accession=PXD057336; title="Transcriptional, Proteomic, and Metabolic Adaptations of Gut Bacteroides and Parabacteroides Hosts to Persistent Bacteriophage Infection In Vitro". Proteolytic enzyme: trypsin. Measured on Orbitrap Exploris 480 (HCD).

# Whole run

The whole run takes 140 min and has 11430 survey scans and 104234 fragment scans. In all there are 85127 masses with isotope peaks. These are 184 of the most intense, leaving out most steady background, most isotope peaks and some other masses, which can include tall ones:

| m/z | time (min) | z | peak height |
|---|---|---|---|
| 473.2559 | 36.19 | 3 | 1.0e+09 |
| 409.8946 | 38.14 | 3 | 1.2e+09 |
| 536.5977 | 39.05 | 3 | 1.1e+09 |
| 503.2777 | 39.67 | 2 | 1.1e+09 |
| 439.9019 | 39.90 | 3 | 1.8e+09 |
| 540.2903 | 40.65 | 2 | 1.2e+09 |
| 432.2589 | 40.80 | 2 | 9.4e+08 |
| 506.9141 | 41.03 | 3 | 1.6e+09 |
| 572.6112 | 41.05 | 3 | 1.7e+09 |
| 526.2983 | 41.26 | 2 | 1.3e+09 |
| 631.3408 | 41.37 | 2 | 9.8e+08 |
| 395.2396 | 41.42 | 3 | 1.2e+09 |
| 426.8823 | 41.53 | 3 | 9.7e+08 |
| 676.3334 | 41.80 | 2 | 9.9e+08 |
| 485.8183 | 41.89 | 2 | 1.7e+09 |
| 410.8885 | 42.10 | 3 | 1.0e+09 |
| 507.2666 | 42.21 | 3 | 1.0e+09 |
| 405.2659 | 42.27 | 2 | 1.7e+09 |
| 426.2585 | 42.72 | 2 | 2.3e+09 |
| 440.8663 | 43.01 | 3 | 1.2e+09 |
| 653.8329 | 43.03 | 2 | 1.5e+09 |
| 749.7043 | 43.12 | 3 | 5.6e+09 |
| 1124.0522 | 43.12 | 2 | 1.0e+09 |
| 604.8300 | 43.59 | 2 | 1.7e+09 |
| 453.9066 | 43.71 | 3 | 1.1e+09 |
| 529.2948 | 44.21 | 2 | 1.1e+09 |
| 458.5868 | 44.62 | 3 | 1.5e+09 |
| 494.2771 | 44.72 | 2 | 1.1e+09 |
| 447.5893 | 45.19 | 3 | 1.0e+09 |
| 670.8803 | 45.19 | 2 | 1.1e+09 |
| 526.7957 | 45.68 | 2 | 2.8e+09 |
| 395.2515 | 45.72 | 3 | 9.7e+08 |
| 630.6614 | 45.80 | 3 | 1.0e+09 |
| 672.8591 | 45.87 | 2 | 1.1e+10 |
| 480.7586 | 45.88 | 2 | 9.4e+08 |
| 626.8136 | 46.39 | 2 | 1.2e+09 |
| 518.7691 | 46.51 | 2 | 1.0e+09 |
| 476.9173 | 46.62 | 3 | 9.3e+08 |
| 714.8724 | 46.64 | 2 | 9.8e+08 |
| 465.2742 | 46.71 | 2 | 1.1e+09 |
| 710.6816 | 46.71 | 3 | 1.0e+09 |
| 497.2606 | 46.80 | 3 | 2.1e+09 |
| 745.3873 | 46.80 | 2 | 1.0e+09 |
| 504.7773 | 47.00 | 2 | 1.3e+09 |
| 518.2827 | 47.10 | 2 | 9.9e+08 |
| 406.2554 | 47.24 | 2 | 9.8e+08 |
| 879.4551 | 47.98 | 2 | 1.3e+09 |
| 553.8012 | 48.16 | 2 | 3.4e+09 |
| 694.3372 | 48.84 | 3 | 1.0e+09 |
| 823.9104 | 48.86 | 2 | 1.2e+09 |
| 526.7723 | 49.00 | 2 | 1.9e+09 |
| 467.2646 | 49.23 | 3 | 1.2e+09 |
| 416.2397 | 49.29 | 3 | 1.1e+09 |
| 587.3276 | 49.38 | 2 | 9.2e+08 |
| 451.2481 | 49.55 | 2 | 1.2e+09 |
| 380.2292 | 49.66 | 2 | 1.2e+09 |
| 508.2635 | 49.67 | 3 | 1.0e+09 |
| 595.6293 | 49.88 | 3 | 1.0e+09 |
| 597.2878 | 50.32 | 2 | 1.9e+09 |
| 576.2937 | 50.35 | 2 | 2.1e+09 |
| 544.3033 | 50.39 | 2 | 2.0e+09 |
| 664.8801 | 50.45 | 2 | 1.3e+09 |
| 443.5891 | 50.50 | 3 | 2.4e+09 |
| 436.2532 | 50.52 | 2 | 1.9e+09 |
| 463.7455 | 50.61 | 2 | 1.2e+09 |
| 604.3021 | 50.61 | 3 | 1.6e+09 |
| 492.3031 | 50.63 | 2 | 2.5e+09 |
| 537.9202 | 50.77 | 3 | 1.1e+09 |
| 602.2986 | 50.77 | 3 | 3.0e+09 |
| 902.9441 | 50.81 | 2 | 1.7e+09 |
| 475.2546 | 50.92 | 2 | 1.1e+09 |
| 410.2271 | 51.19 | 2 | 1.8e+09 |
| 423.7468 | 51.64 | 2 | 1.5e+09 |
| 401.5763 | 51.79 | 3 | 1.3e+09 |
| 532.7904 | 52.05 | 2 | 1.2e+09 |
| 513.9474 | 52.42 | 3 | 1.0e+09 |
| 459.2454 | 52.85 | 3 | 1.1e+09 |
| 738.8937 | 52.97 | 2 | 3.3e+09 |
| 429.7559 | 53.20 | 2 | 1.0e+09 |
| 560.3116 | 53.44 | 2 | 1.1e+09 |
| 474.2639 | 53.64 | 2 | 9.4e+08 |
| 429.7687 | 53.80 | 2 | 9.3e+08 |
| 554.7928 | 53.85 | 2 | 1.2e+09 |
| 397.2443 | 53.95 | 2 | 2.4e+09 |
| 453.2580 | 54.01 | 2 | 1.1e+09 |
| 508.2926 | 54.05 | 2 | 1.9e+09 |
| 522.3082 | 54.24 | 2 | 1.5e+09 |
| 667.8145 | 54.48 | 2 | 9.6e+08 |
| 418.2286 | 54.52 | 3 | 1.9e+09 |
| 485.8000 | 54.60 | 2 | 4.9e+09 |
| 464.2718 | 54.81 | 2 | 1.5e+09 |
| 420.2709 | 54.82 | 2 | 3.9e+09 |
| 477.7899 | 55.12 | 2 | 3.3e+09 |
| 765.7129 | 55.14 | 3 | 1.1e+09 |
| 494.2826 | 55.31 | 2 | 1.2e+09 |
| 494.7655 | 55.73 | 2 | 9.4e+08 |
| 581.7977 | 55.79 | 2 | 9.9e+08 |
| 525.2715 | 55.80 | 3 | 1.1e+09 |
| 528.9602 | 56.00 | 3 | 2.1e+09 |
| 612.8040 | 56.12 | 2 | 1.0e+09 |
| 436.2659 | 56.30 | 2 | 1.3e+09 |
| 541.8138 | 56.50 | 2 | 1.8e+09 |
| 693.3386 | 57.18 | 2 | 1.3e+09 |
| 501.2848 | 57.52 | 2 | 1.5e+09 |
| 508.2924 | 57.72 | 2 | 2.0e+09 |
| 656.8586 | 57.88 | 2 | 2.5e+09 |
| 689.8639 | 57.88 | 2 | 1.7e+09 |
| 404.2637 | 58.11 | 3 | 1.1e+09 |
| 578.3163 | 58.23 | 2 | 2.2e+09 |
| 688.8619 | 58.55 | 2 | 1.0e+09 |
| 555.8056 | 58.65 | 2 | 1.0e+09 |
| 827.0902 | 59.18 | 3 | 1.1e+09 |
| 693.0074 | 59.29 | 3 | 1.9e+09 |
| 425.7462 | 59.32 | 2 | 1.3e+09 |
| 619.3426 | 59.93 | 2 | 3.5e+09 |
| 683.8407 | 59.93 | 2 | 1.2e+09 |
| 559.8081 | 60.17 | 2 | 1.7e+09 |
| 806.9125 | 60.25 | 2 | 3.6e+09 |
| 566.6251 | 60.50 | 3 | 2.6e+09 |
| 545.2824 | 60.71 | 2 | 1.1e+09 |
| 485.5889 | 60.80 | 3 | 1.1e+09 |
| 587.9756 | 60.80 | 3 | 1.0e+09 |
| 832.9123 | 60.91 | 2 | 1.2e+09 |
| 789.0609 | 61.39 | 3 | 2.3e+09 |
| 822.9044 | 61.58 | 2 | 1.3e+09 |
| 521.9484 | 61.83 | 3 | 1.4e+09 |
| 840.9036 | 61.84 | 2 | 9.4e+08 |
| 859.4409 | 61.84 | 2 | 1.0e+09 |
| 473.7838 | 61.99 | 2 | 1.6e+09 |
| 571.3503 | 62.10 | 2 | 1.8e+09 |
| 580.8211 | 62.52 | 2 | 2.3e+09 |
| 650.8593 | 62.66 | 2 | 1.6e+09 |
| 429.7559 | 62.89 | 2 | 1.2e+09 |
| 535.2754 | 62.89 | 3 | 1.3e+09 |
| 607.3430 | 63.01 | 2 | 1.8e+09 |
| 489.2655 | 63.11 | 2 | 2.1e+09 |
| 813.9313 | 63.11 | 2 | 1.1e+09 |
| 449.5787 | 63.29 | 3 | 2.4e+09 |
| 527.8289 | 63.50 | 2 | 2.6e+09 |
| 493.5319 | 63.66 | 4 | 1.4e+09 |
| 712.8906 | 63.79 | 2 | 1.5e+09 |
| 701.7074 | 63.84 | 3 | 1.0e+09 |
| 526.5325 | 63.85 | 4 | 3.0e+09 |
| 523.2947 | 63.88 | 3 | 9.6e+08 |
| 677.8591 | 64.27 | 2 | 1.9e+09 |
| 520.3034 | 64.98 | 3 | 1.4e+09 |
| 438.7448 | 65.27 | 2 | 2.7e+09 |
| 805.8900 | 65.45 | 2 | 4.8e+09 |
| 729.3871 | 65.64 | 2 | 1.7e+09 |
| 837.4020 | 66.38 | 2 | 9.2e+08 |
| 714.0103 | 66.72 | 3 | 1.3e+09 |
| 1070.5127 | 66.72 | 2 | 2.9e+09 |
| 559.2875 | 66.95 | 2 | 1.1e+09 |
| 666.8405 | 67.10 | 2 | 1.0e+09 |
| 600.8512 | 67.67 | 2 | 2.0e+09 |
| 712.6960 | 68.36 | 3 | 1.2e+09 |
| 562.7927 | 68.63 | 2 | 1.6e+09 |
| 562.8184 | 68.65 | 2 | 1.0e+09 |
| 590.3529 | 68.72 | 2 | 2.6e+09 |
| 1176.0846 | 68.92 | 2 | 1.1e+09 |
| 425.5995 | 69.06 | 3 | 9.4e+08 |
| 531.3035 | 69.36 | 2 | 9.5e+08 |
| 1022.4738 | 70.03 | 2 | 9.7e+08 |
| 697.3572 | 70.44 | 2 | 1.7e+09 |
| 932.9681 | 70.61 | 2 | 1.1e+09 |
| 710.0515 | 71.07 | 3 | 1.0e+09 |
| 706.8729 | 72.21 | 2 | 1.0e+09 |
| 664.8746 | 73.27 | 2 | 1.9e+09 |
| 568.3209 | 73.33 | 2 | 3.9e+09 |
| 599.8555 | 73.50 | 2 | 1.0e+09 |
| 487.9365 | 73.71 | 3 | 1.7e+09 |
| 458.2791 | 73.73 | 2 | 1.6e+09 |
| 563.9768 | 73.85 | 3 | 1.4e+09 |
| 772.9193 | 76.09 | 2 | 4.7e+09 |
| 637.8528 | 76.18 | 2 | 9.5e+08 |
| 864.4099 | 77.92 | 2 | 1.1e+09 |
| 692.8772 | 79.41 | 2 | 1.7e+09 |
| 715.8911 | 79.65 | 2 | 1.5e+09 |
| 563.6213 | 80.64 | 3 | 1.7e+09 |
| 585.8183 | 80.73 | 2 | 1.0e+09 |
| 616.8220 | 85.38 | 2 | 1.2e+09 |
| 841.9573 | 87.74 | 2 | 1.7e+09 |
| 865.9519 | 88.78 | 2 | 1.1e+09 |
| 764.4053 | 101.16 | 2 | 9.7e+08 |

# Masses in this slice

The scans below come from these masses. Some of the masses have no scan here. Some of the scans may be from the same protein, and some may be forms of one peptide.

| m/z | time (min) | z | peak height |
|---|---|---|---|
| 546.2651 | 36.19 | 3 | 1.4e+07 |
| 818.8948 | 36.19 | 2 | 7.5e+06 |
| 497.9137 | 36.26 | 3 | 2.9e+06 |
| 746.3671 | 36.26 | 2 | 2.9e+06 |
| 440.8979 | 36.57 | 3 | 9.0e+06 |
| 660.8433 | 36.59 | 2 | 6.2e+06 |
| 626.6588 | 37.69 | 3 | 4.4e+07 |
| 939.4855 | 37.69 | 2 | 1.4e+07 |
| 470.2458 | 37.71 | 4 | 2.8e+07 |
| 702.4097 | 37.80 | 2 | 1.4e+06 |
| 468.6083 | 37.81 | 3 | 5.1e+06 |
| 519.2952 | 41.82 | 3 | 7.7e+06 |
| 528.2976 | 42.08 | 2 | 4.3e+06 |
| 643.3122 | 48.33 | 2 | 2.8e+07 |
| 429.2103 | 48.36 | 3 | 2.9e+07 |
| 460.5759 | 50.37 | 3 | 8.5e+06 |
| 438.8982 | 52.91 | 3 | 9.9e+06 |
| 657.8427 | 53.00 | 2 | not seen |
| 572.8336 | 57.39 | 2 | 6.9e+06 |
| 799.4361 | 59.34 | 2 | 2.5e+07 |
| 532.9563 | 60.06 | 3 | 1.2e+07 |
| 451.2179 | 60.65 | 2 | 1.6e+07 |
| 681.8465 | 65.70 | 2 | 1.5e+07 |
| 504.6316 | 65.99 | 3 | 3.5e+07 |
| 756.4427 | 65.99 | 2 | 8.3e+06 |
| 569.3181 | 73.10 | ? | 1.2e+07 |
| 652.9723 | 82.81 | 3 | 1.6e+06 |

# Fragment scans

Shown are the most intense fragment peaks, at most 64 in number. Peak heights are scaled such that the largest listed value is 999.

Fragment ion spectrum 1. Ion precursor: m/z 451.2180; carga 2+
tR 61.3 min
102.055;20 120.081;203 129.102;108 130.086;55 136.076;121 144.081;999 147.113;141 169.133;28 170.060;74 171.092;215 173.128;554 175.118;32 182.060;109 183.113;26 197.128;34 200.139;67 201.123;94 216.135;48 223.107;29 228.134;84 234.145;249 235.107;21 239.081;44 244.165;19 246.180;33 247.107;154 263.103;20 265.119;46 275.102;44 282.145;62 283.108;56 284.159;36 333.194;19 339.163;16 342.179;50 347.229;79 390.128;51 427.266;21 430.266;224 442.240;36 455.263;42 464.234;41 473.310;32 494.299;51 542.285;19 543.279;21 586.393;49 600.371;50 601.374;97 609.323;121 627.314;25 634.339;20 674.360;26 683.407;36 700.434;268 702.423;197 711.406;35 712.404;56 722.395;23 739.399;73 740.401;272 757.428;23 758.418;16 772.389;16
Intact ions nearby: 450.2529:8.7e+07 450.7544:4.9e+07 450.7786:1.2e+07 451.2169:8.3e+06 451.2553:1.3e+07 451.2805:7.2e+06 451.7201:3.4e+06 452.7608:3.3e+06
Ion assignments: 102.06 is a1; 120.08 is Imm-F; 129.10 is y1-H2O; 130.09 is y1-NH3; 136.08 is Imm-Y; 147.11 is y1; 216.14 is y2-H2O; 234.15 is y2; 265.12 is a2; 275.10 is b2-H2O; 347.23 is y3; 390.13 is b3-H2O; 494.30 is y4; 609.32 is y5; 772.39 is y6
Rank 1: EYDFLSK
Estimated probability: 0.99
From: C4-type zinc ribbon domain-containing protein (DWX27_05380, A0A3E4I7M2, Bacteroides intestinalis)

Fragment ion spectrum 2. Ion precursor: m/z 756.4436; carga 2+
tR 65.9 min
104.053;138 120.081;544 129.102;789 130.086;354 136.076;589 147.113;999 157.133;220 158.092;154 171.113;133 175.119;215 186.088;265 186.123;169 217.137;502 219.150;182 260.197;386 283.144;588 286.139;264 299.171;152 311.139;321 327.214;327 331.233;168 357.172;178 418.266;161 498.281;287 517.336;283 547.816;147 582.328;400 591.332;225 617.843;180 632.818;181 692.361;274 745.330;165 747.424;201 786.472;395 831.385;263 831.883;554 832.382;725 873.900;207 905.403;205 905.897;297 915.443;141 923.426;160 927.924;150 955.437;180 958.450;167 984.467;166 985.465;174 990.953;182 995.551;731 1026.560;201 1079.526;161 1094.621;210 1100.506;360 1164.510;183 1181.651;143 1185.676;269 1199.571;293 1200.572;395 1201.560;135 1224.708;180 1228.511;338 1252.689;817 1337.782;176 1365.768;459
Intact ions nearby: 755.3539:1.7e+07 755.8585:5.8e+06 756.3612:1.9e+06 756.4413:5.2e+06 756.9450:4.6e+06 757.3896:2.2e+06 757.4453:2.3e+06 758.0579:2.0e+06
Ion assignments: 129.10 is y1-H2O; 130.09 is y1-NH3; 147.11 is y1; 171.11 is b2; 260.20 is y2; 327.21 is b3; 331.23 is y3; 418.27 is y4; 498.28 is b9²⁺; 517.34 is y5; 547.82 is b10²⁺; 582.33 is b11-H2O²⁺; 591.33 is b11²⁺; 617.84 is b12-H2O²⁺; 995.55 is b9; 1094.62 is b10; 1181.65 is b11; 1185.68 is y11; 1252.69 is b12; 1337.78 is a13; 1365.77 is b13
Rank 1: IGRPITLEDVSAIK
Estimated probability: 0.99
From: Nucleoside kinase (DWW10_12305, A0A412Y7U8, Bacteroides intestinalis)

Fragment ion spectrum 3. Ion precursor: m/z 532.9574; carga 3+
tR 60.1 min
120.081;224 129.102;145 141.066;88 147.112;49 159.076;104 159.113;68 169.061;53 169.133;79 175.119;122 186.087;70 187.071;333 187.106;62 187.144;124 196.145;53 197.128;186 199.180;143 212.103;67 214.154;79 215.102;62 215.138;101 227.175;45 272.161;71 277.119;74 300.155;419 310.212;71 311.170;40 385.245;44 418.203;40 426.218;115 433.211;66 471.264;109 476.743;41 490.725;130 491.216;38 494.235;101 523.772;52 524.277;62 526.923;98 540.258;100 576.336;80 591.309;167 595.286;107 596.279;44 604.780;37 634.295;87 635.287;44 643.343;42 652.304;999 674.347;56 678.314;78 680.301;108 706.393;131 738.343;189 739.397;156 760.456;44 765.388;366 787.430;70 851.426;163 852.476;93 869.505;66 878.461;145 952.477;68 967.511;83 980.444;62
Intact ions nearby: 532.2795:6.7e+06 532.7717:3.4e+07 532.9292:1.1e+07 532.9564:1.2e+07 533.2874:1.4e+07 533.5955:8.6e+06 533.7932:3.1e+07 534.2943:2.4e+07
Ion assignments: 129.10 is y1-H2O; 147.11 is y1; 169.06 is b2-NH3; 186.09 is b2; 471.26 is y12³⁺; 706.39 is y12²⁺
Rank 1: ANPNVLEEVVKQEK
Estimated probability: 0.60
Competing matches: other, 0.40
From: Nucleoside kinase (DWW10_12305, A0A412Y7U8, Bacteroides intestinalis), if the peptide is right
Likely interfering peptide: LTLM(ox)SESLR, charge 2, m/z 533.28; its peaks: 175.12 is y1; 215.14 is b2; 591.31 is y5; 738.34 is y6; 851.43 is y7; 952.48 is y8

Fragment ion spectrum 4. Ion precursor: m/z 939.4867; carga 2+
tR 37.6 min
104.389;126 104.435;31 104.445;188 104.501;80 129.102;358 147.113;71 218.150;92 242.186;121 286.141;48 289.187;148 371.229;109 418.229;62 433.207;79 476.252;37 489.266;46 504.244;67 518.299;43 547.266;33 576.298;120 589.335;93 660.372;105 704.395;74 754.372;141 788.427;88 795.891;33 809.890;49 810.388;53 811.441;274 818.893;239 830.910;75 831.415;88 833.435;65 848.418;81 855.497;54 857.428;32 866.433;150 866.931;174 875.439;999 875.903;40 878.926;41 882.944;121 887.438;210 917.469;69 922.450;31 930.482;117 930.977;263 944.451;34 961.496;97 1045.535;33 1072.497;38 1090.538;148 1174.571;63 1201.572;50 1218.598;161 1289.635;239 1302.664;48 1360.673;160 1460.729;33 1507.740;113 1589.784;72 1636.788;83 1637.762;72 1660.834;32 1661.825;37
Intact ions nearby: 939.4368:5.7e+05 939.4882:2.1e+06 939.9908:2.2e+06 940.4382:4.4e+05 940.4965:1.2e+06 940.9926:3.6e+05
Ion assignments: 129.10 is y1-H2O; 147.11 is y1; 218.15 is y2; 242.19 is b2; 289.19 is y3; 371.23 is b3; 418.23 is y4; 476.25 is int KEFA; 489.27 is y5; 518.30 is b4; 576.30 is y6; 589.34 is b5; 660.37 is b6; 704.40 is y7; 754.37 is y14²⁺; 788.43 is b7; 809.89 is y15-H2O²⁺; 810.39 is y15-NH3²⁺; 818.89 is y15²⁺; 830.91 is b15²⁺; 831.42 is b15²⁺+i; 833.44 is y8; 857.43 is b16-H2O²⁺; 866.43 is b16²⁺; 866.93 is b16²⁺+i; 882.94 is y16²⁺; 917.47 is b8; 930.48 is precursor-H2O²⁺; 930.98 is precursor-NH3²⁺; 961.50 is y9; 1045.54 is b9; 1090.54 is y10; 1174.57 is b10; 1201.57 is y11-NH3; 1218.60 is y11; 1289.64 is y12; 1302.66 is b11; 1360.67 is y13; 1460.73 is b13; 1507.74 is y14; 1589.78 is b14; 1636.79 is y15; 1660.83 is b15; 1661.83 is b15+i
Rank 1: IKEFAAQEQEKSAEAAK
Estimated probability: 0.99
From: C4-type zinc ribbon domain-containing protein (DWX27_05380, A0A3E4I7M2, Bacteroides intestinalis)

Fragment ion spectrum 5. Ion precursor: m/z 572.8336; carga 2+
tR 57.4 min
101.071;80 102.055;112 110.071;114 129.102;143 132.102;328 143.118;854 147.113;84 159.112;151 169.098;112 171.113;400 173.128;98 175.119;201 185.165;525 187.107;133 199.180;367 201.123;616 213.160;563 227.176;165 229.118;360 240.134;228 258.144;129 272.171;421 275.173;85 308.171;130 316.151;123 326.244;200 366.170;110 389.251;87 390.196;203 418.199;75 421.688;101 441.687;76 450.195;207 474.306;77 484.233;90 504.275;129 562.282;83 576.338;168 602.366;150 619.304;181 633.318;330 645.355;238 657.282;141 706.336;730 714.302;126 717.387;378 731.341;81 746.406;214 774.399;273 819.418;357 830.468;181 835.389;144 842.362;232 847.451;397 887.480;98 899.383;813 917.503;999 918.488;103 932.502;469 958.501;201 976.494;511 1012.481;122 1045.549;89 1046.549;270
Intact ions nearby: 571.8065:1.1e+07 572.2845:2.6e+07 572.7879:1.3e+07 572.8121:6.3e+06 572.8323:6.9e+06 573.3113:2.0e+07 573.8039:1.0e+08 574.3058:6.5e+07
Ion assignments: 129.10 is y1-H2O; 147.11 is y1; 185.17 is a2; 187.11 is y2-NH3; 213.16 is b2; 240.13 is int ISG-H2O; 258.14 is int ISG; 326.24 is b3; 562.28 is y6; 619.30 is y7; 706.34 is y8; 819.42 is y9; 932.50 is y10
Rank 1: LVLISGPSSSGK
Estimated probability: 0.98
From: Nucleoside kinase (DWW10_12305, A0A412Y7U8, Bacteroides intestinalis)
Likely interfering peptide: AVETLEDTLR, charge 2, m/z 573.80; its peaks: 171.11 is b2; 175.12 is y1; 389.25 is y3; 504.28 is y4; 633.32 is y5; 746.41 is y6; 847.45 is y7; 976.49 is y8

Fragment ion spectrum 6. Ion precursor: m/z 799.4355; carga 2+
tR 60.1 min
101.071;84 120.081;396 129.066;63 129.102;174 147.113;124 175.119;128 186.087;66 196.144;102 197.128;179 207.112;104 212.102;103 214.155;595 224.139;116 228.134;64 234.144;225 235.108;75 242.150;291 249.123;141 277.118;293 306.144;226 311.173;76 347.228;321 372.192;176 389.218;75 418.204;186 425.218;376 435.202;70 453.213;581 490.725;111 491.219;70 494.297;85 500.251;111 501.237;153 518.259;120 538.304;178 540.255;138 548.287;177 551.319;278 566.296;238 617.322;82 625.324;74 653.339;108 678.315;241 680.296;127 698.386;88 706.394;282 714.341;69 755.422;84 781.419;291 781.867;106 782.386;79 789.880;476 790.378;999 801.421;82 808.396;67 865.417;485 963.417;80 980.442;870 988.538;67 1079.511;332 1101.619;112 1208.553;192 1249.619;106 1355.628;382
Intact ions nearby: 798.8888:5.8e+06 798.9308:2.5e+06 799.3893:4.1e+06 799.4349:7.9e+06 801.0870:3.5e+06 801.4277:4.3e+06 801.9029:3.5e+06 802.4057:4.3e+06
Ion assignments: 101.07 is Imm-Q; 129.10 is y1-H2O; 147.11 is y1; 186.09 is b2; 551.32 is y9²⁺; 706.39 is y12²⁺; 988.54 is y8; 1101.62 is y9
Rank 1: ANPNVLEEVVKQEK picked at isotope +1
Estimated probability: 0.25
Competing matches: other, 0.75
From: Nucleoside kinase (DWW10_12305, A0A412Y7U8, Bacteroides intestinalis), if the peptide is right

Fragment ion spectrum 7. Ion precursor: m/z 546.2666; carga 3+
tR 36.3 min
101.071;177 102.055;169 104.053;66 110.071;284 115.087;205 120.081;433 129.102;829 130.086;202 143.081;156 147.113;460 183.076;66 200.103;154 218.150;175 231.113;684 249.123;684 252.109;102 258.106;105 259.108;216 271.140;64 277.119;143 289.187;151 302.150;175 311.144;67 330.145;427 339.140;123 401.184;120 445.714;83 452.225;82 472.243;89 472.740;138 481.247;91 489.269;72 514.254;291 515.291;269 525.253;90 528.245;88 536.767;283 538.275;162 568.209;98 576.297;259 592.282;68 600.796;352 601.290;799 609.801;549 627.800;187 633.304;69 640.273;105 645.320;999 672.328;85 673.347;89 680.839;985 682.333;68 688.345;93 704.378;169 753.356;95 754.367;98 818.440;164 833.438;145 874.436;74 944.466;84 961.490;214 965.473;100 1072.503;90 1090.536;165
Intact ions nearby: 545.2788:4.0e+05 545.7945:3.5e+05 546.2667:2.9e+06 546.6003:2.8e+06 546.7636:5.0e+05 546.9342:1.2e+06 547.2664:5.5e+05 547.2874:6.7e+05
Against scan 4, the neutral mass is about 241.18 Da lighter. Shared peaks include scan 4's y2, y3, y5, y6, y8, y9, y10 and y14²⁺. Moved by the same mass: scan 4's b4 to 277.12 (b2 here).
Ion assignments: 101.07 is Imm-Q; 102.06 is a1; 115.09 is int AA-CO; 120.08 is Imm-F; 129.10 is y1-H2O; 130.09 is y1-NH3; 143.08 is int AA; 147.11 is y1; 200.10 is int AQ; 218.15 is y2; 249.12 is a2; 258.11 is int QE; 259.11 is b2-H2O; 271.14 is int AAQ; 277.12 is b2; 289.19 is y3; 330.15 is b3-H2O; 401.18 is b4-H2O; 472.24 is y5-NH3; 472.74 is y9-NH3²⁺; 481.25 is y9²⁺; 489.27 is y5; 536.77 is y10-H2O²⁺; 576.30 is y6; 600.80 is y11-H2O²⁺; 601.29 is y11-NH3²⁺; 609.80 is y11²⁺; 645.32 is y12²⁺; 672.33 is y13-NH3²⁺; 680.84 is y13²⁺; 754.37 is y14²⁺; 833.44 is y8; 944.47 is y9-NH3; 961.49 is y9; 1090.54 is y10
Rank 1: EFAAQEQEKSAEAAK
Estimated probability: 0.99
From: C4-type zinc ribbon domain-containing protein (DWX27_05380, A0A3E4I7M2, Bacteroides intestinalis)

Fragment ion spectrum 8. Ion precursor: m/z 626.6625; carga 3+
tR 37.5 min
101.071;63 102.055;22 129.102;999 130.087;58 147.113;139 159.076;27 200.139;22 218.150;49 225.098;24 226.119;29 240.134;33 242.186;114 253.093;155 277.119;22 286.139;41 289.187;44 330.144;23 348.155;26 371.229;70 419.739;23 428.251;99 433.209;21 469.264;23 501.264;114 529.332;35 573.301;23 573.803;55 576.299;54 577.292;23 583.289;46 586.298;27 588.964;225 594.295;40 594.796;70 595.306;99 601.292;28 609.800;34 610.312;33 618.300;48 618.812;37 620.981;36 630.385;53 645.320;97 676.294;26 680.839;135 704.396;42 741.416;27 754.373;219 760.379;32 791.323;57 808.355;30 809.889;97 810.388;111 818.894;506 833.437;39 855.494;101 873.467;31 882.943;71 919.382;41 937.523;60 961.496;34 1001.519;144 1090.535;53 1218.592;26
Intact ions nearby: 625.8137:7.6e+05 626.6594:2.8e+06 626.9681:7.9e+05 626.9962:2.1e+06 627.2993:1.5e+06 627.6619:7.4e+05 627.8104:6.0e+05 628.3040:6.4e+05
The same neutral mass as scan 4, in a different charge state and at about the same time. Shared peaks include scan 4's y7, y8, y9, y10, y11, y14²⁺, y15²⁺ and y16²⁺.
Ion assignments: 101.07 is Imm-Q; 102.06 is Imm-E; 129.10 is y1-H2O; 130.09 is y1-NH3; 147.11 is y1; 159.08 is int SA; 200.14 is y2-H2O; 218.15 is y2; 242.19 is b2; 277.12 is int EF; 289.19 is y3; 330.14 is int EFA-H2O; 348.16 is int EFA; 371.23 is b3; 576.30 is y6; 588.96 is y16³⁺; 601.29 is y11-NH3²⁺; 609.80 is y11²⁺; 620.98 is precursor-NH3³⁺; 645.32 is y12²⁺; 680.84 is y13²⁺; 704.40 is y7; 754.37 is y14²⁺; 809.89 is y15-H2O²⁺; 810.39 is y15-NH3²⁺; 818.89 is y15²⁺; 833.44 is y8; 882.94 is y16²⁺; 961.50 is y9; 1090.54 is y10; 1218.59 is y11
Rank 1: IKEFAAQEQEKSAEAAK
Estimated probability: 0.90
From: C4-type zinc ribbon domain-containing protein (DWX27_05380, A0A3E4I7M2, Bacteroides intestinalis)

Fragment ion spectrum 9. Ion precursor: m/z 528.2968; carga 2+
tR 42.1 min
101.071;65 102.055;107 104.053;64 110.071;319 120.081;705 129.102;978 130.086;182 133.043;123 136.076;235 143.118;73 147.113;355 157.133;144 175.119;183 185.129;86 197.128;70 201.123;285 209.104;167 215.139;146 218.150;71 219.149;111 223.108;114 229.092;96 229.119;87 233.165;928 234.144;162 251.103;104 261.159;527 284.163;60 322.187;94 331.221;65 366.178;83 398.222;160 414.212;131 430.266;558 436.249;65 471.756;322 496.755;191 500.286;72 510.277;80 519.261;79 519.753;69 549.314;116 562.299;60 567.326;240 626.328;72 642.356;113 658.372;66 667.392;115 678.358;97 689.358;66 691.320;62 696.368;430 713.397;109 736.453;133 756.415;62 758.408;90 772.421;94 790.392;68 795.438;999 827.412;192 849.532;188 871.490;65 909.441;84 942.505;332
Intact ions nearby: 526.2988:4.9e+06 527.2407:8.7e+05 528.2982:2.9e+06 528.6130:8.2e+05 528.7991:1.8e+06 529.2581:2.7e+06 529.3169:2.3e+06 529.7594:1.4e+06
Ion assignments: 102.06 is Imm-E; 110.07 is Imm-H; 120.08 is Imm-F; 129.10 is y1-H2O; 130.09 is y1-NH3; 147.11 is y1; 197.13 is int PV; 201.12 is int VE-CO; 229.12 is int VE; 233.17 is a2; 234.14 is y2; 261.16 is b2; 284.16 is y5²⁺; 366.18 is int VEH; 398.22 is y7²⁺; 430.27 is y4; 471.76 is y8²⁺; 549.31 is y5-H2O; 567.33 is y5; 626.33 is b5; 678.36 is y6-H2O; 696.37 is y6; 795.44 is y7; 942.51 is y8
Rank 1: LFVEHPVSK
Estimated probability: 0.99
From: Nucleoside kinase (DWW10_12305, A0A412Y7U8, Bacteroides intestinalis)

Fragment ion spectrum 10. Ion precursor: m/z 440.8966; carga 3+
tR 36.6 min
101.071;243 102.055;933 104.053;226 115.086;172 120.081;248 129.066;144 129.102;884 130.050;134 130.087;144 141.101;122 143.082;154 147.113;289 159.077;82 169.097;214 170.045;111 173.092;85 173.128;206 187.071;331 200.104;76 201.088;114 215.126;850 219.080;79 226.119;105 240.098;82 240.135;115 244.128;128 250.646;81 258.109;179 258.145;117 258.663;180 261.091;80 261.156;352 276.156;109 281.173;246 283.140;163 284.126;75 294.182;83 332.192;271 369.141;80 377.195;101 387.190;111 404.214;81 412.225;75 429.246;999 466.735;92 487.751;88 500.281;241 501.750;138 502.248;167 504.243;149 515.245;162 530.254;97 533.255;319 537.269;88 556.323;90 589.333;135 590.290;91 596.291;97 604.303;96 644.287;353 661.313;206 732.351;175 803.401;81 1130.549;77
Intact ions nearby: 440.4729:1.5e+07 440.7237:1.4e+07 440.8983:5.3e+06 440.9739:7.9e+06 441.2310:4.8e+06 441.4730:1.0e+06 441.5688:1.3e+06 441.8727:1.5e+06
Relative to scan 4, this peptide measures about 557.29 Da lighter. Recurring here: that scan's b5 and y1. Shifted by that mass, divided by the ion's charge: scan 4's y9 to 404.21 (y3 here), y10 to 533.26 (y4 here), y11 to 661.31 (y5 here), y12 to 732.35 (y6 here), y16²⁺ to 604.30 (y10²⁺ here).
Ion assignments: 101.07 is Imm-Q; 102.06 is Imm-E; 120.08 is Imm-F; 129.10 is y1-H2O; 130.09 is y1-NH3; 147.11 is y1; 250.65 is b4-H2O²⁺; 258.15 is y2-H2O; 276.16 is y2; 387.19 is y3-NH3; 404.21 is y3; 466.74 is y8-H2O²⁺; 500.28 is b4-H2O; 515.25 is y4-H2O; 533.26 is y4; 589.33 is b5; 604.30 is y10²⁺; 644.29 is y5-NH3; 661.31 is y5; 732.35 is y6; 803.40 is y7
Rank 1: IKEFAAQEQEK
Estimated probability: 0.99
From: C4-type zinc ribbon domain-containing protein (DWX27_05380, A0A3E4I7M2, Bacteroides intestinalis)

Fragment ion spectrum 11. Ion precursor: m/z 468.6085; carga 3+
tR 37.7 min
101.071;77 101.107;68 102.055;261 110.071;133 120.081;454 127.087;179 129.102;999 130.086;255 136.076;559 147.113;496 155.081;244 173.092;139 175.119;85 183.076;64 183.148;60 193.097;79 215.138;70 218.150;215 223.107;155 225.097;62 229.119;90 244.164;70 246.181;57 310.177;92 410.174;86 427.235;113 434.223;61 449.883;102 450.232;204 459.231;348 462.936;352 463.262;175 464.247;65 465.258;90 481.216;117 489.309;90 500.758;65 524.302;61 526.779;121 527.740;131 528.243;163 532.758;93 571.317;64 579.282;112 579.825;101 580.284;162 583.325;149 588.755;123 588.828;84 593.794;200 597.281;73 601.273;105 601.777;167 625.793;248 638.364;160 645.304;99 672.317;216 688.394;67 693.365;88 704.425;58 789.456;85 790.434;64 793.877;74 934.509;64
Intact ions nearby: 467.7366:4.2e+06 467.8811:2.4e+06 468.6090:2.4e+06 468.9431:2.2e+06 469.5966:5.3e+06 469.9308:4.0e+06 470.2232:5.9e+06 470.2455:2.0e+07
Ion assignments: 101.11 is a1; 102.06 is Imm-E; 129.10 is y1-H2O; 130.09 is y1-NH3; 147.11 is y1; 218.15 is y2; 462.94 is precursor-NH3³⁺; 489.31 is y5; 524.30 is y10²⁺; 579.83 is y11-H2O²⁺; 588.83 is y11²⁺; 638.36 is y12²⁺; 704.43 is y7; 934.51 is y9
Rank 1: KVEIETSKASIAK
Estimated probability: 0.99
From: C4-type zinc ribbon domain-containing protein (DWX27_05380, A0A3E4I7M2, Bacteroides intestinalis)

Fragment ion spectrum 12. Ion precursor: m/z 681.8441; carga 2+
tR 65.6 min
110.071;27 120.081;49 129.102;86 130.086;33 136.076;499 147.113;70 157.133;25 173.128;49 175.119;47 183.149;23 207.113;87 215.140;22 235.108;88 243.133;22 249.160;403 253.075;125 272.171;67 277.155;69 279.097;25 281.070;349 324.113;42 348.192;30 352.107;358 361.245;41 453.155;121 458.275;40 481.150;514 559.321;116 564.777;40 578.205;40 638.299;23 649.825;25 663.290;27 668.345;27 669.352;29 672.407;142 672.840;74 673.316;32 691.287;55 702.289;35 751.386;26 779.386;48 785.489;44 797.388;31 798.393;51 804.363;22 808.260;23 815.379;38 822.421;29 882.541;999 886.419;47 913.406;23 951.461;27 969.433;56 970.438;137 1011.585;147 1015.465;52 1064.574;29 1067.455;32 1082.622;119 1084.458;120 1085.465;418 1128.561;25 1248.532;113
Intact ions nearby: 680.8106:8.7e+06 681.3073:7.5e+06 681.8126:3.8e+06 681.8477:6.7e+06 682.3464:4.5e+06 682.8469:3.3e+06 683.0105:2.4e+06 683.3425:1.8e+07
Ion assignments: 110.07 is Imm-H; 175.12 is y1; 215.14 is int LT; 253.08 is a2; 272.17 is y2; 281.07 is b2; 324.11 is a3; 352.11 is b3; 453.16 is a4; 458.28 is y4; 481.15 is b4; 559.32 is y5; 578.21 is b5; 663.29 is a6; 672.41 is y6; 672.84 is precursor-H2O²⁺; 691.29 is b6; 785.49 is y7; 882.54 is y8; 1011.59 is y9; 1082.62 is y10
Rank 1: C(pyrocam)HAEPILTSVPR
Estimated probability: 0.75
Competing matches: other, 0.25
From: Nucleoside kinase (DWW10_12305, A0A412Y7U8, Bacteroides intestinalis), if the peptide is right

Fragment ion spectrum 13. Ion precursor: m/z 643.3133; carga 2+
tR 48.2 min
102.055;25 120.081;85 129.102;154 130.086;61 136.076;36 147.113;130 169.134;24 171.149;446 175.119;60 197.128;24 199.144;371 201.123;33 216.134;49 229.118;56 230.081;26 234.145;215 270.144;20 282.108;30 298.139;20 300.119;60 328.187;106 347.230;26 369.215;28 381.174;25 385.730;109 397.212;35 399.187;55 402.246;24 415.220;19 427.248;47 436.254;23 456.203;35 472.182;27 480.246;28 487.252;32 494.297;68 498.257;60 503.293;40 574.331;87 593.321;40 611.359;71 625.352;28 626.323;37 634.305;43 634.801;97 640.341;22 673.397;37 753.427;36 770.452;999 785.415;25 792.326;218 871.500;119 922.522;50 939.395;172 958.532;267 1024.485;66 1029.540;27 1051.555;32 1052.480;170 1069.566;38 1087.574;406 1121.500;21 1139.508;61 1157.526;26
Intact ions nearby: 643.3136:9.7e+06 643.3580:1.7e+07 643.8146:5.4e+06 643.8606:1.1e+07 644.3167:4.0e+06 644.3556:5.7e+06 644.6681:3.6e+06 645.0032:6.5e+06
Compared with scan 1, this peptide measures about 384.19 Da heavier. The peaks in common include scan 1's y1, y2, y3 and y4.
Ion assignments: 102.06 is Imm-E; 120.08 is Imm-F; 129.10 is y1-H2O; 130.09 is y1-NH3; 136.08 is Imm-Y; 147.11 is y1; 216.13 is y2-H2O; 234.15 is y2; 347.23 is y3; 494.30 is y4; 634.31 is precursor-H2O²⁺; 634.80 is precursor-NH3²⁺; 792.33 is b6; 939.40 is b7; 1024.49 is a8; 1052.48 is b8; 1121.50 is b9-H2O; 1139.51 is b9
Rank 1: NNREYDFLSK
Estimated probability: 0.90
From: C4-type zinc ribbon domain-containing protein (DWX27_05380, A0A3E4I7M2, Bacteroides intestinalis)
Likely interfering peptide: VVESTPVATAGVR, charge 2, m/z 643.36; its peaks: 175.12 is y1; 199.14 is b2; 328.19 is b3; 402.25 is y4; 415.22 is b4; 503.29 is y5; 574.33 is y6; 673.40 is y7; 770.45 is y8; 871.50 is y9; 958.53 is y10; 1087.57 is y11

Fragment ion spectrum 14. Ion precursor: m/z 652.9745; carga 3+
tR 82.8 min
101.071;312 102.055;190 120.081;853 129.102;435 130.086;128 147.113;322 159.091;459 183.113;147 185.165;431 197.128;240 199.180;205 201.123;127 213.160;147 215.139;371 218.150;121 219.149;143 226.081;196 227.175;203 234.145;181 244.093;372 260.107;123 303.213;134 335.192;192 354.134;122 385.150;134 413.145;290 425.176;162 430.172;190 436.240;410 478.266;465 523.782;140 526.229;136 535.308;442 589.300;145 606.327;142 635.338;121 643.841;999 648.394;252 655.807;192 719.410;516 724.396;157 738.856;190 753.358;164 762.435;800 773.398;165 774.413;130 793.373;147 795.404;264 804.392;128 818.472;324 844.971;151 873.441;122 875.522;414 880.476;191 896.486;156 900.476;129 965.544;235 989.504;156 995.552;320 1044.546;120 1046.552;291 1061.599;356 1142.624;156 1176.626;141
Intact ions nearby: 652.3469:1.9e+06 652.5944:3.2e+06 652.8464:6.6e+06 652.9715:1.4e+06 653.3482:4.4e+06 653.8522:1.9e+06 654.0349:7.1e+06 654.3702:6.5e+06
Ion assignments: 101.07 is Imm-Q; 102.06 is a1; 120.08 is Imm-F; 215.14 is a2; 303.21 is y2; 655.81 is y10²⁺; 793.37 is y12²⁺
Rank 1: EIEFQTLEM(ox)ELC(cam)DKR
Estimated probability: 0.60
Competing matches: other, 0.40
From: C4-type zinc ribbon domain-containing protein (DWX27_05380, A0A3E4I7M2, Bacteroides intestinalis), if the peptide is right

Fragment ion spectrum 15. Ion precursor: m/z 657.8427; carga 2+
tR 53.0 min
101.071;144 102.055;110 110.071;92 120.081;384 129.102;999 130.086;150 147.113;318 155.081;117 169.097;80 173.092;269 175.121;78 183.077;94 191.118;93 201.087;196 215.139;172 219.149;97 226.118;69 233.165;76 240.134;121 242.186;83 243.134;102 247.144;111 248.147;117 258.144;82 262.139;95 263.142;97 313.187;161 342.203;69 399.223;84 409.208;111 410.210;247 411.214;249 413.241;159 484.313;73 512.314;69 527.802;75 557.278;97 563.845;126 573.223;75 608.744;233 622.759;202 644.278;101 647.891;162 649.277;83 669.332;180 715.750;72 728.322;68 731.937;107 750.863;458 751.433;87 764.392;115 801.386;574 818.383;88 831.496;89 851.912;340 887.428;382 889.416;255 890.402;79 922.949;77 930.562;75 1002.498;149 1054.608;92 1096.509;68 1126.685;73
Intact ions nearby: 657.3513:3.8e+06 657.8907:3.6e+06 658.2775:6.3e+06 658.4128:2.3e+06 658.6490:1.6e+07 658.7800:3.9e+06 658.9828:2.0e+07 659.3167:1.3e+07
Ion assignments: 101.07 is Imm-Q; 110.07 is Imm-H; 175.12 is y1; 313.19 is b3; 818.38 is y6; 889.42 is y7; 1002.50 is y8
Rank 1: IAQIADDIYHR
Estimated probability: 0.90
From: Nucleoside kinase (DWW10_12305, A0A412Y7U8, Bacteroides intestinalis)

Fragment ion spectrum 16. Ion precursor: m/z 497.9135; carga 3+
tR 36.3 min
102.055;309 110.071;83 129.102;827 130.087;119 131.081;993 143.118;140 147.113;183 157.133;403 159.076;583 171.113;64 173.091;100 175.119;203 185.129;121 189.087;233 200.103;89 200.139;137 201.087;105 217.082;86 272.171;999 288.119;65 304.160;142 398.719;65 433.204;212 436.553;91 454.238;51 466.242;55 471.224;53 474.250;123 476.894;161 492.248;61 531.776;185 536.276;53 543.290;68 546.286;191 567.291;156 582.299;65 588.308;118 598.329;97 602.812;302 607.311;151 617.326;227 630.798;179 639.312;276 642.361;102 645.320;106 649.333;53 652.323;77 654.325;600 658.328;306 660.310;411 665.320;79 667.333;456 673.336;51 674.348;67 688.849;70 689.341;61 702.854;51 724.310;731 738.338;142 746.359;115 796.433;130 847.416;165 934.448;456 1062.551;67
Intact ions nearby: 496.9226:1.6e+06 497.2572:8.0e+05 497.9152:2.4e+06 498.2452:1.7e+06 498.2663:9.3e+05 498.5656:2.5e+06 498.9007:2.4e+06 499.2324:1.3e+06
Ion assignments: 102.06 is Imm-E; 131.08 is a2; 159.08 is b2; 175.12 is y1; 288.12 is b3; 304.16 is y2; 433.20 is y3; 531.78 is y9²⁺; 546.29 is y4; 567.29 is y10²⁺; 602.81 is y11²⁺; 617.33 is y5; 645.32 is b7; 658.33 is y12-H2O²⁺; 667.33 is y12²⁺; 702.85 is y13²⁺; 847.42 is y7; 934.45 is y8; 1062.55 is y9
Rank 1: SAEAAKSTEALEER
Estimated probability: 0.99
From: C4-type zinc ribbon domain-containing protein (DWX27_05380, A0A3E4I7M2, Bacteroides intestinalis)

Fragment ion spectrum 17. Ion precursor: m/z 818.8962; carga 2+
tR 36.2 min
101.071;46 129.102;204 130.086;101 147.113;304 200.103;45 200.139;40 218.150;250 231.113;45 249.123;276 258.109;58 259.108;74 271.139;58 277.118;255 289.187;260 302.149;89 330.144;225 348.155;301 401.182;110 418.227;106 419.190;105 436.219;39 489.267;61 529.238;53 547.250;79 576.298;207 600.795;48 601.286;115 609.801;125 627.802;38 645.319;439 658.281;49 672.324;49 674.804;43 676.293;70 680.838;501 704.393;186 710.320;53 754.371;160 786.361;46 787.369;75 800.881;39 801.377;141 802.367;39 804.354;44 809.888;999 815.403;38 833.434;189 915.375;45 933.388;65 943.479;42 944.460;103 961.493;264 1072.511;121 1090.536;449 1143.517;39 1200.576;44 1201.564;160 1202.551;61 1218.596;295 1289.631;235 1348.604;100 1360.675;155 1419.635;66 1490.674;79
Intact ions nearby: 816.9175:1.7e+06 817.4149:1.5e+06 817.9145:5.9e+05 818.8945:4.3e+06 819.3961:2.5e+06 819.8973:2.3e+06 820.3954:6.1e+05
The same neutral mass as scan 7, in a different charge state and at about the same time. The peaks in common include scan 7's y6, y8, y9, y10, y11²⁺, y12²⁺, y13²⁺ and y14²⁺.
Ion assignments: 101.07 is Imm-Q; 129.10 is y1-H2O; 130.09 is y1-NH3; 147.11 is y1; 200.10 is int AQ; 200.14 is y2-H2O; 218.15 is y2; 249.12 is a2; 258.11 is int QE; 259.11 is b2-H2O; 271.14 is int AAQ; 277.12 is b2; 289.19 is y3; 330.14 is b3-H2O; 348.16 is b3; 401.18 is b4-H2O; 418.23 is y4; 419.19 is b4; 489.27 is y5; 529.24 is b5-H2O; 547.25 is b5; 576.30 is y6; 600.80 is y11-H2O²⁺; 609.80 is y11²⁺; 645.32 is y12²⁺; 658.28 is b6-H2O; 672.32 is y13-NH3²⁺; 674.80 is b12²⁺; 676.29 is b6; 680.84 is y13²⁺; 704.39 is y7; 710.32 is b13²⁺; 754.37 is y14²⁺; 804.35 is b7; 809.89 is precursor-H2O²⁺; 833.43 is y8; 915.38 is b8-H2O; 933.39 is b8; 943.48 is y9-H2O; 944.46 is y9-NH3; 961.49 is y9; 1090.54 is y10; 1200.58 is y11-H2O; 1218.60 is y11; 1289.63 is y12; 1348.60 is b12; 1360.68 is y13; 1419.64 is b13; 1490.67 is b14
Rank 1: EFAAQEQEKSAEAAK
Estimated probability: 0.99
From: C4-type zinc ribbon domain-containing protein (DWX27_05380, A0A3E4I7M2, Bacteroides intestinalis)

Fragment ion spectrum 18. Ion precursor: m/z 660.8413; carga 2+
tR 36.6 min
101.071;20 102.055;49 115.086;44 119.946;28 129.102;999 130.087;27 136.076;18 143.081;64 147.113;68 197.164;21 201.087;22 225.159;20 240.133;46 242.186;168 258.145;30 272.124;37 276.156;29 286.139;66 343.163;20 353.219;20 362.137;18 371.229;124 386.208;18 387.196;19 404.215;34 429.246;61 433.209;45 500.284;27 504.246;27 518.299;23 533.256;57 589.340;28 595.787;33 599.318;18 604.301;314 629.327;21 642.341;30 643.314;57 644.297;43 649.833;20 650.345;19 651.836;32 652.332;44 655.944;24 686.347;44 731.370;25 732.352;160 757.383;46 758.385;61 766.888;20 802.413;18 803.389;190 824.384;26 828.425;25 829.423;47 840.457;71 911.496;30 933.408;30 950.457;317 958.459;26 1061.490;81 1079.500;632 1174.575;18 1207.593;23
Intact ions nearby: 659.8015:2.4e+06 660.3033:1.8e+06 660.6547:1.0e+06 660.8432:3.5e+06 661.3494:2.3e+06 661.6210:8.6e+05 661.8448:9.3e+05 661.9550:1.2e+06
Same neutral mass as scan 10, at another charge and at about the same time. Shared peaks include scan 10's b5, y1, y2, y3, y4, y6, y7 and y10²⁺.
Ion assignments: 101.07 is Imm-Q; 102.06 is Imm-E; 115.09 is int AA-CO; 129.10 is y1-H2O; 130.09 is y1-NH3; 143.08 is int AA; 147.11 is y1; 225.16 is b2-NH3; 242.19 is b2; 258.15 is y2-H2O; 276.16 is y2; 353.22 is b3-H2O; 371.23 is b3; 386.21 is y3-H2O; 404.22 is y3; 500.28 is b4-H2O; 518.30 is b4; 533.26 is y4; 589.34 is b5; 595.79 is y10-NH3²⁺; 604.30 is y10²⁺; 651.84 is precursor-H2O²⁺; 652.33 is precursor-NH3²⁺; 732.35 is y6; 803.39 is y7; 950.46 is y8; 1061.49 is y9-H2O; 1079.50 is y9; 1174.58 is b10; 1207.59 is y10
Rank 1: IKEFAAQEQEK
Estimated probability: 0.99
From: C4-type zinc ribbon domain-containing protein (DWX27_05380, A0A3E4I7M2, Bacteroides intestinalis)
Likely interfering peptide: VDM(ox)EAAGEAPANK, charge 2, m/z 659.80; its peaks: 362.14 is b3; 429.25 is y4; 629.33 is y6; 686.35 is y7; 757.38 is y8; 828.43 is y9

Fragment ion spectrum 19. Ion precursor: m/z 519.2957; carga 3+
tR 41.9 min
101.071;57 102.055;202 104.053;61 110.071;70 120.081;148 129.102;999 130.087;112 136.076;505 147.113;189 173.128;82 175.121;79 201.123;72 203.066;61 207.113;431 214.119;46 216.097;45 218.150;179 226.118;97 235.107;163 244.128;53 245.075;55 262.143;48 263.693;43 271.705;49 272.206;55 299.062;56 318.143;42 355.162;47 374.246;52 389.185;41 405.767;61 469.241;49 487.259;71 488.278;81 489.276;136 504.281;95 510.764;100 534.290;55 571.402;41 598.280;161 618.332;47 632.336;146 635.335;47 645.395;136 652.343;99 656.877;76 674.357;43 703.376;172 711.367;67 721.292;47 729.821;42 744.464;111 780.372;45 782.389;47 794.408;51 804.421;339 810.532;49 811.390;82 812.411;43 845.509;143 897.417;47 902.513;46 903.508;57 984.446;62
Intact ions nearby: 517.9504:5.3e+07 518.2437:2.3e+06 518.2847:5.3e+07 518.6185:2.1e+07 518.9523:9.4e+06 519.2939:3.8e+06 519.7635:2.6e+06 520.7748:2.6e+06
Ion assignments: 101.07 is Imm-Q; 102.06 is Imm-E; 129.10 is y1-H2O; 130.09 is y1-NH3; 147.11 is y1; 226.12 is b2-H2O; 244.13 is b2; 469.24 is b4; 598.28 is b5; 645.40 is y5; 656.88 is y11²⁺; 711.37 is b6; 744.46 is y6; 794.41 is b7-H2O; 812.41 is b7; 845.51 is y7
Rank 1: KDPQELTVEQKLK
Estimated probability: 0.99
From: C4-type zinc ribbon domain-containing protein (DWX27_05380, A0A3E4I7M2, Bacteroides intestinalis)

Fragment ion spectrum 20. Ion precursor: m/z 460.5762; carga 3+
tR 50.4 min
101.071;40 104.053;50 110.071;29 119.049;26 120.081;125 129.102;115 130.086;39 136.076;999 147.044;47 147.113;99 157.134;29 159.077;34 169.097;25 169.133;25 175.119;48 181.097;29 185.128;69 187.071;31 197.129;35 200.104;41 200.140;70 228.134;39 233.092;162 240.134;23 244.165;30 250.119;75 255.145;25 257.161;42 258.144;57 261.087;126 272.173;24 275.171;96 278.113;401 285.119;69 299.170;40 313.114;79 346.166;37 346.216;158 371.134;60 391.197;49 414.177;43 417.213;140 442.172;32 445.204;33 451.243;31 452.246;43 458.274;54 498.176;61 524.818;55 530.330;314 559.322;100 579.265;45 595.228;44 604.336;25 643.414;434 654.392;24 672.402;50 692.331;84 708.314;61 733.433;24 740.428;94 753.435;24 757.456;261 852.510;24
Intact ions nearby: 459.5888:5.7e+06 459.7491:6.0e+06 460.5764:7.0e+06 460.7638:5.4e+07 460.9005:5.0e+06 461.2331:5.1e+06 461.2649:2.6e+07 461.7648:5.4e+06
Ion assignments: 110.07 is Imm-H; 175.12 is y1; 255.15 is y2-NH3; 272.17 is y2; 458.27 is y4; 498.18 is b4; 559.32 is y5; 595.23 is b5; 654.39 is y6-H2O; 672.40 is y6; 708.31 is b6
Rank 1: C(cam)HAEPILTSVPR
Estimated probability: 0.90
From: Nucleoside kinase (DWW10_12305, A0A412Y7U8, Bacteroides intestinalis)
Likely interfering peptide: YNLALAQK, charge 2, m/z 460.76; its peaks: 147.11 is y1; 275.17 is y2; 278.11 is b2; 391.20 is b3; 530.33 is y5; 643.41 is y6; 757.46 is y7

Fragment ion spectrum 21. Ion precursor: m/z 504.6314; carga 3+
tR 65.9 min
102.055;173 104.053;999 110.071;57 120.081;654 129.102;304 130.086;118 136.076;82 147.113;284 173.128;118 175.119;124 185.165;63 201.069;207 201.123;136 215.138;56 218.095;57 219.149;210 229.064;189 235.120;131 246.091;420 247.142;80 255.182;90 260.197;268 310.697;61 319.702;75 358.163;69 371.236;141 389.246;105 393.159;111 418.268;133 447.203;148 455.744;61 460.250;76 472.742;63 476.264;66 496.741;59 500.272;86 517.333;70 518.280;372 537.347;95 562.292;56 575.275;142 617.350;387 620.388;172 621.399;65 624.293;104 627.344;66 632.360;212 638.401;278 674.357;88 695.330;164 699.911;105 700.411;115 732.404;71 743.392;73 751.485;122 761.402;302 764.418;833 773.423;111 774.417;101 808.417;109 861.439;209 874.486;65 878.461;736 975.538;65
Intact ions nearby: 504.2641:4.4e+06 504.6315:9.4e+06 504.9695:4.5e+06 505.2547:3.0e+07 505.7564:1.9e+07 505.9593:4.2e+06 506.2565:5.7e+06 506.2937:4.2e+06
Same neutral mass as scan 2, at another charge and at about the same time. The peaks in common include scan 2's y1, y2, y4 and y5.
Ion assignments: 102.06 is Imm-E; 129.10 is y1-H2O; 130.09 is y1-NH3; 147.11 is y1; 201.12 is y4-NH3²⁺; 260.20 is y2; 310.70 is b6-H2O²⁺; 319.70 is b6²⁺; 358.16 is int LED; 418.27 is y4; 517.33 is y5; 537.35 is b5; 620.39 is b6-H2O; 632.36 is y6; 638.40 is b6; 699.91 is y13²⁺; 700.41 is y13²⁺+i; 743.39 is y7-H2O; 751.49 is b7; 761.40 is y7; 874.49 is y8; 975.54 is y9
Rank 1: IGRPITLEDVSAIK
Estimated probability: 0.99
From: Nucleoside kinase (DWW10_12305, A0A412Y7U8, Bacteroides intestinalis)
Likely interfering peptide: MNFVEELK, charge 2, m/z 505.25; its peaks: 246.09 is b2; 393.16 is b3; 518.28 is y4; 617.35 is y5; 764.42 is y6; 878.46 is y7

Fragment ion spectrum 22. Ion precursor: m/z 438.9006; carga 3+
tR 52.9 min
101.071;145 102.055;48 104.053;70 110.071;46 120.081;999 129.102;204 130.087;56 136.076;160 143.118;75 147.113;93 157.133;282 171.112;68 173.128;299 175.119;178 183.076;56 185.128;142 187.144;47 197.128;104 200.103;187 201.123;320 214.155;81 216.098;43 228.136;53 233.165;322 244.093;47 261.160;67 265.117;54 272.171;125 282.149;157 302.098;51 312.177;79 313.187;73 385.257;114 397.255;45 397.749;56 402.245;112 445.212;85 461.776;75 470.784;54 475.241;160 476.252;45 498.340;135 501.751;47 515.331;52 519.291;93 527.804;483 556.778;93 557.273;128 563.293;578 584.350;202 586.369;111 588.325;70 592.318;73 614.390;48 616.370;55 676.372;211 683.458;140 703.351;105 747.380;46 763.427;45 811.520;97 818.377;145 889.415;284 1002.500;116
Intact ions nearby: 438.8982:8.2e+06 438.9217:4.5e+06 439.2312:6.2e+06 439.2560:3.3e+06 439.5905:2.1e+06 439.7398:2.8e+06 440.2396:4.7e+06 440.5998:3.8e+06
Same neutral mass as scan 15, at another charge and at about the same time. Recurring here: scan 15's b3, y1, y6, y7 and y8.
Ion assignments: 101.07 is Imm-Q; 110.07 is Imm-H; 136.08 is Imm-Y; 157.13 is a2; 175.12 is y1; 185.13 is b2; 302.10 is int ADD; 312.18 is y2; 313.19 is b3; 445.21 is y7²⁺; 475.24 is y3; 501.75 is y8²⁺; 556.78 is y9-H2O²⁺; 557.27 is y9-NH3²⁺; 588.33 is y4; 703.35 is y5; 818.38 is y6; 889.42 is y7; 1002.50 is y8
Rank 1: IAQIADDIYHR
Estimated probability: 0.90
From: Nucleoside kinase (DWW10_12305, A0A412Y7U8, Bacteroides intestinalis)

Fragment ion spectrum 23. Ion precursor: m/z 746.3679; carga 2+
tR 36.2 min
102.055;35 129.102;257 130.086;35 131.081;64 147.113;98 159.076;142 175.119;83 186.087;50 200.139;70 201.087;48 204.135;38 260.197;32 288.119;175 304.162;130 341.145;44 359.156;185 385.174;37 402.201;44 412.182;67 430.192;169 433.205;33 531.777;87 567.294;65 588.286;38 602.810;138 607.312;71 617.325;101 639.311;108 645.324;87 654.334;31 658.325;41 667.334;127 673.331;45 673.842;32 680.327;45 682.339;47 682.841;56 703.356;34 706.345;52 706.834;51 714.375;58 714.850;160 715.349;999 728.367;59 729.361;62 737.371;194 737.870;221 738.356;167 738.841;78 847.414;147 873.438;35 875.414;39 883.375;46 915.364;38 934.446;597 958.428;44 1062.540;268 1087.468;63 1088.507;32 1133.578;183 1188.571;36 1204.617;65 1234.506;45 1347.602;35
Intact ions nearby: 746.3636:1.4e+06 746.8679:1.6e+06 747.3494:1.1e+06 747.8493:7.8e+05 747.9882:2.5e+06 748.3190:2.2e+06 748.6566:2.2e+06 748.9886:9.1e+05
Same neutral mass as scan 16, in a different charge state and at about the same time. Recurring here: that scan's y5, y7, y8, y9, y9²⁺, y10²⁺, y11²⁺ and y12²⁺.
Ion assignments: 102.06 is Imm-E; 131.08 is a2; 159.08 is b2; 175.12 is y1; 200.14 is int AK; 201.09 is int AE; 288.12 is b3; 304.16 is y2; 341.15 is b4-H2O; 359.16 is b4; 402.20 is a5; 412.18 is b5-H2O; 430.19 is b5; 433.21 is y3; 531.78 is y9²⁺; 567.29 is y10²⁺; 602.81 is y11²⁺; 617.33 is y5; 645.32 is b7; 658.33 is y12-H2O²⁺; 667.33 is y12²⁺; 847.41 is y7; 875.41 is b9; 934.45 is y8; 1062.54 is y9; 1133.58 is y10; 1188.57 is b12; 1204.62 is y11
Rank 1: SAEAAKSTEALEER
Estimated probability: 0.99
From: C4-type zinc ribbon domain-containing protein (DWX27_05380, A0A3E4I7M2, Bacteroides intestinalis)

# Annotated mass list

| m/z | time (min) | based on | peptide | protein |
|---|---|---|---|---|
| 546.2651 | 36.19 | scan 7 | EFAAQEQEKSAEAAK | C4-type zinc ribbon domain-containing protein (A0A3E4I7M2) |
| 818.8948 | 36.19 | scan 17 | EFAAQEQEKSAEAAK | C4-type zinc ribbon domain-containing protein (A0A3E4I7M2) |
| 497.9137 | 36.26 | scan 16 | SAEAAKSTEALEER | C4-type zinc ribbon domain-containing protein (A0A3E4I7M2) |
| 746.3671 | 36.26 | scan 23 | SAEAAKSTEALEER | C4-type zinc ribbon domain-containing protein (A0A3E4I7M2) |
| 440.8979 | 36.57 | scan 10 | IKEFAAQEQEK | C4-type zinc ribbon domain-containing protein (A0A3E4I7M2) |
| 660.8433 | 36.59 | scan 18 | IKEFAAQEQEK | C4-type zinc ribbon domain-containing protein (A0A3E4I7M2) |
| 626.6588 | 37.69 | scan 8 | IKEFAAQEQEKSAEAAK | C4-type zinc ribbon domain-containing protein (A0A3E4I7M2) |
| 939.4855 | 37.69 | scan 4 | IKEFAAQEQEKSAEAAK | C4-type zinc ribbon domain-containing protein (A0A3E4I7M2) |
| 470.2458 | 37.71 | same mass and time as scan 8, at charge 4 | IKEFAAQEQEKSAEAAK | C4-type zinc ribbon domain-containing protein (A0A3E4I7M2) |
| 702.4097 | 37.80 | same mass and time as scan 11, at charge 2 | KVEIETSKASIAK | C4-type zinc ribbon domain-containing protein (A0A3E4I7M2) |
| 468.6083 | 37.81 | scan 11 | KVEIETSKASIAK | C4-type zinc ribbon domain-containing protein (A0A3E4I7M2) |
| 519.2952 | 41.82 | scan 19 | KDPQELTVEQKLK | C4-type zinc ribbon domain-containing protein (A0A3E4I7M2) |
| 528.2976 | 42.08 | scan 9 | LFVEHPVSK | Nucleoside kinase (A0A412Y7U8) |
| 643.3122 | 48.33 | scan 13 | NNREYDFLSK | C4-type zinc ribbon domain-containing protein (A0A3E4I7M2) |
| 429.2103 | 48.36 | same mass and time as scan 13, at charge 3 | NNREYDFLSK | C4-type zinc ribbon domain-containing protein (A0A3E4I7M2) |
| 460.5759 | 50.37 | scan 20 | C(cam)HAEPILTSVPR | Nucleoside kinase (A0A412Y7U8) |
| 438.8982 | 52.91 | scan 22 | IAQIADDIYHR | Nucleoside kinase (A0A412Y7U8) |
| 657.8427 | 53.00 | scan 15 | IAQIADDIYHR | Nucleoside kinase (A0A412Y7U8) |
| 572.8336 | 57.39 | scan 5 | LVLISGPSSSGK | Nucleoside kinase (A0A412Y7U8) |
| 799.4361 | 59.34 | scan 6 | ANPNVLEEVVKQEK picked at isotope +1 (only a guess) | Nucleoside kinase (A0A412Y7U8), if the peptide is right |
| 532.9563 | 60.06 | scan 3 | ANPNVLEEVVKQEK (uncertain) | Nucleoside kinase (A0A412Y7U8), if the peptide is right |
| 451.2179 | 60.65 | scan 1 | EYDFLSK | C4-type zinc ribbon domain-containing protein (A0A3E4I7M2) |
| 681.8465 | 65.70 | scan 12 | C(pyrocam)HAEPILTSVPR (uncertain) | Nucleoside kinase (A0A412Y7U8), if the peptide is right |
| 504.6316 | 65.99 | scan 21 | IGRPITLEDVSAIK | Nucleoside kinase (A0A412Y7U8) |
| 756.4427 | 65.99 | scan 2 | IGRPITLEDVSAIK | Nucleoside kinase (A0A412Y7U8) |
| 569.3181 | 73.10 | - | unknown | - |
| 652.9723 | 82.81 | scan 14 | EIEFQTLEM(ox)ELC(cam)DKR (uncertain) | C4-type zinc ribbon domain-containing protein (A0A3E4I7M2), if the peptide is right |

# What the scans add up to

- Scans 1, 4, 7, 8, 10, 11, 13, 16, 17, 18, 19 and 23: 8 peptides of C4-type zinc ribbon domain-containing protein (DWX27_05380, A0A3E4I7M2, Bacteroides intestinalis). These scans cover residues 7-19, 77-89, 99-108 and 124-148 of its 272 residues. Scan 14 may belong here too.
- Scans 2, 5, 9, 15, 20, 21 and 22: 5 peptides of Nucleoside kinase (DWW10_12305, A0A412Y7U8, Bacteroides intestinalis). These scans cover residues 96-104, 112-125, 275-285, 294-305 and 503-514 of its 557 residues. Scans 3, 6 and 12 may belong here too.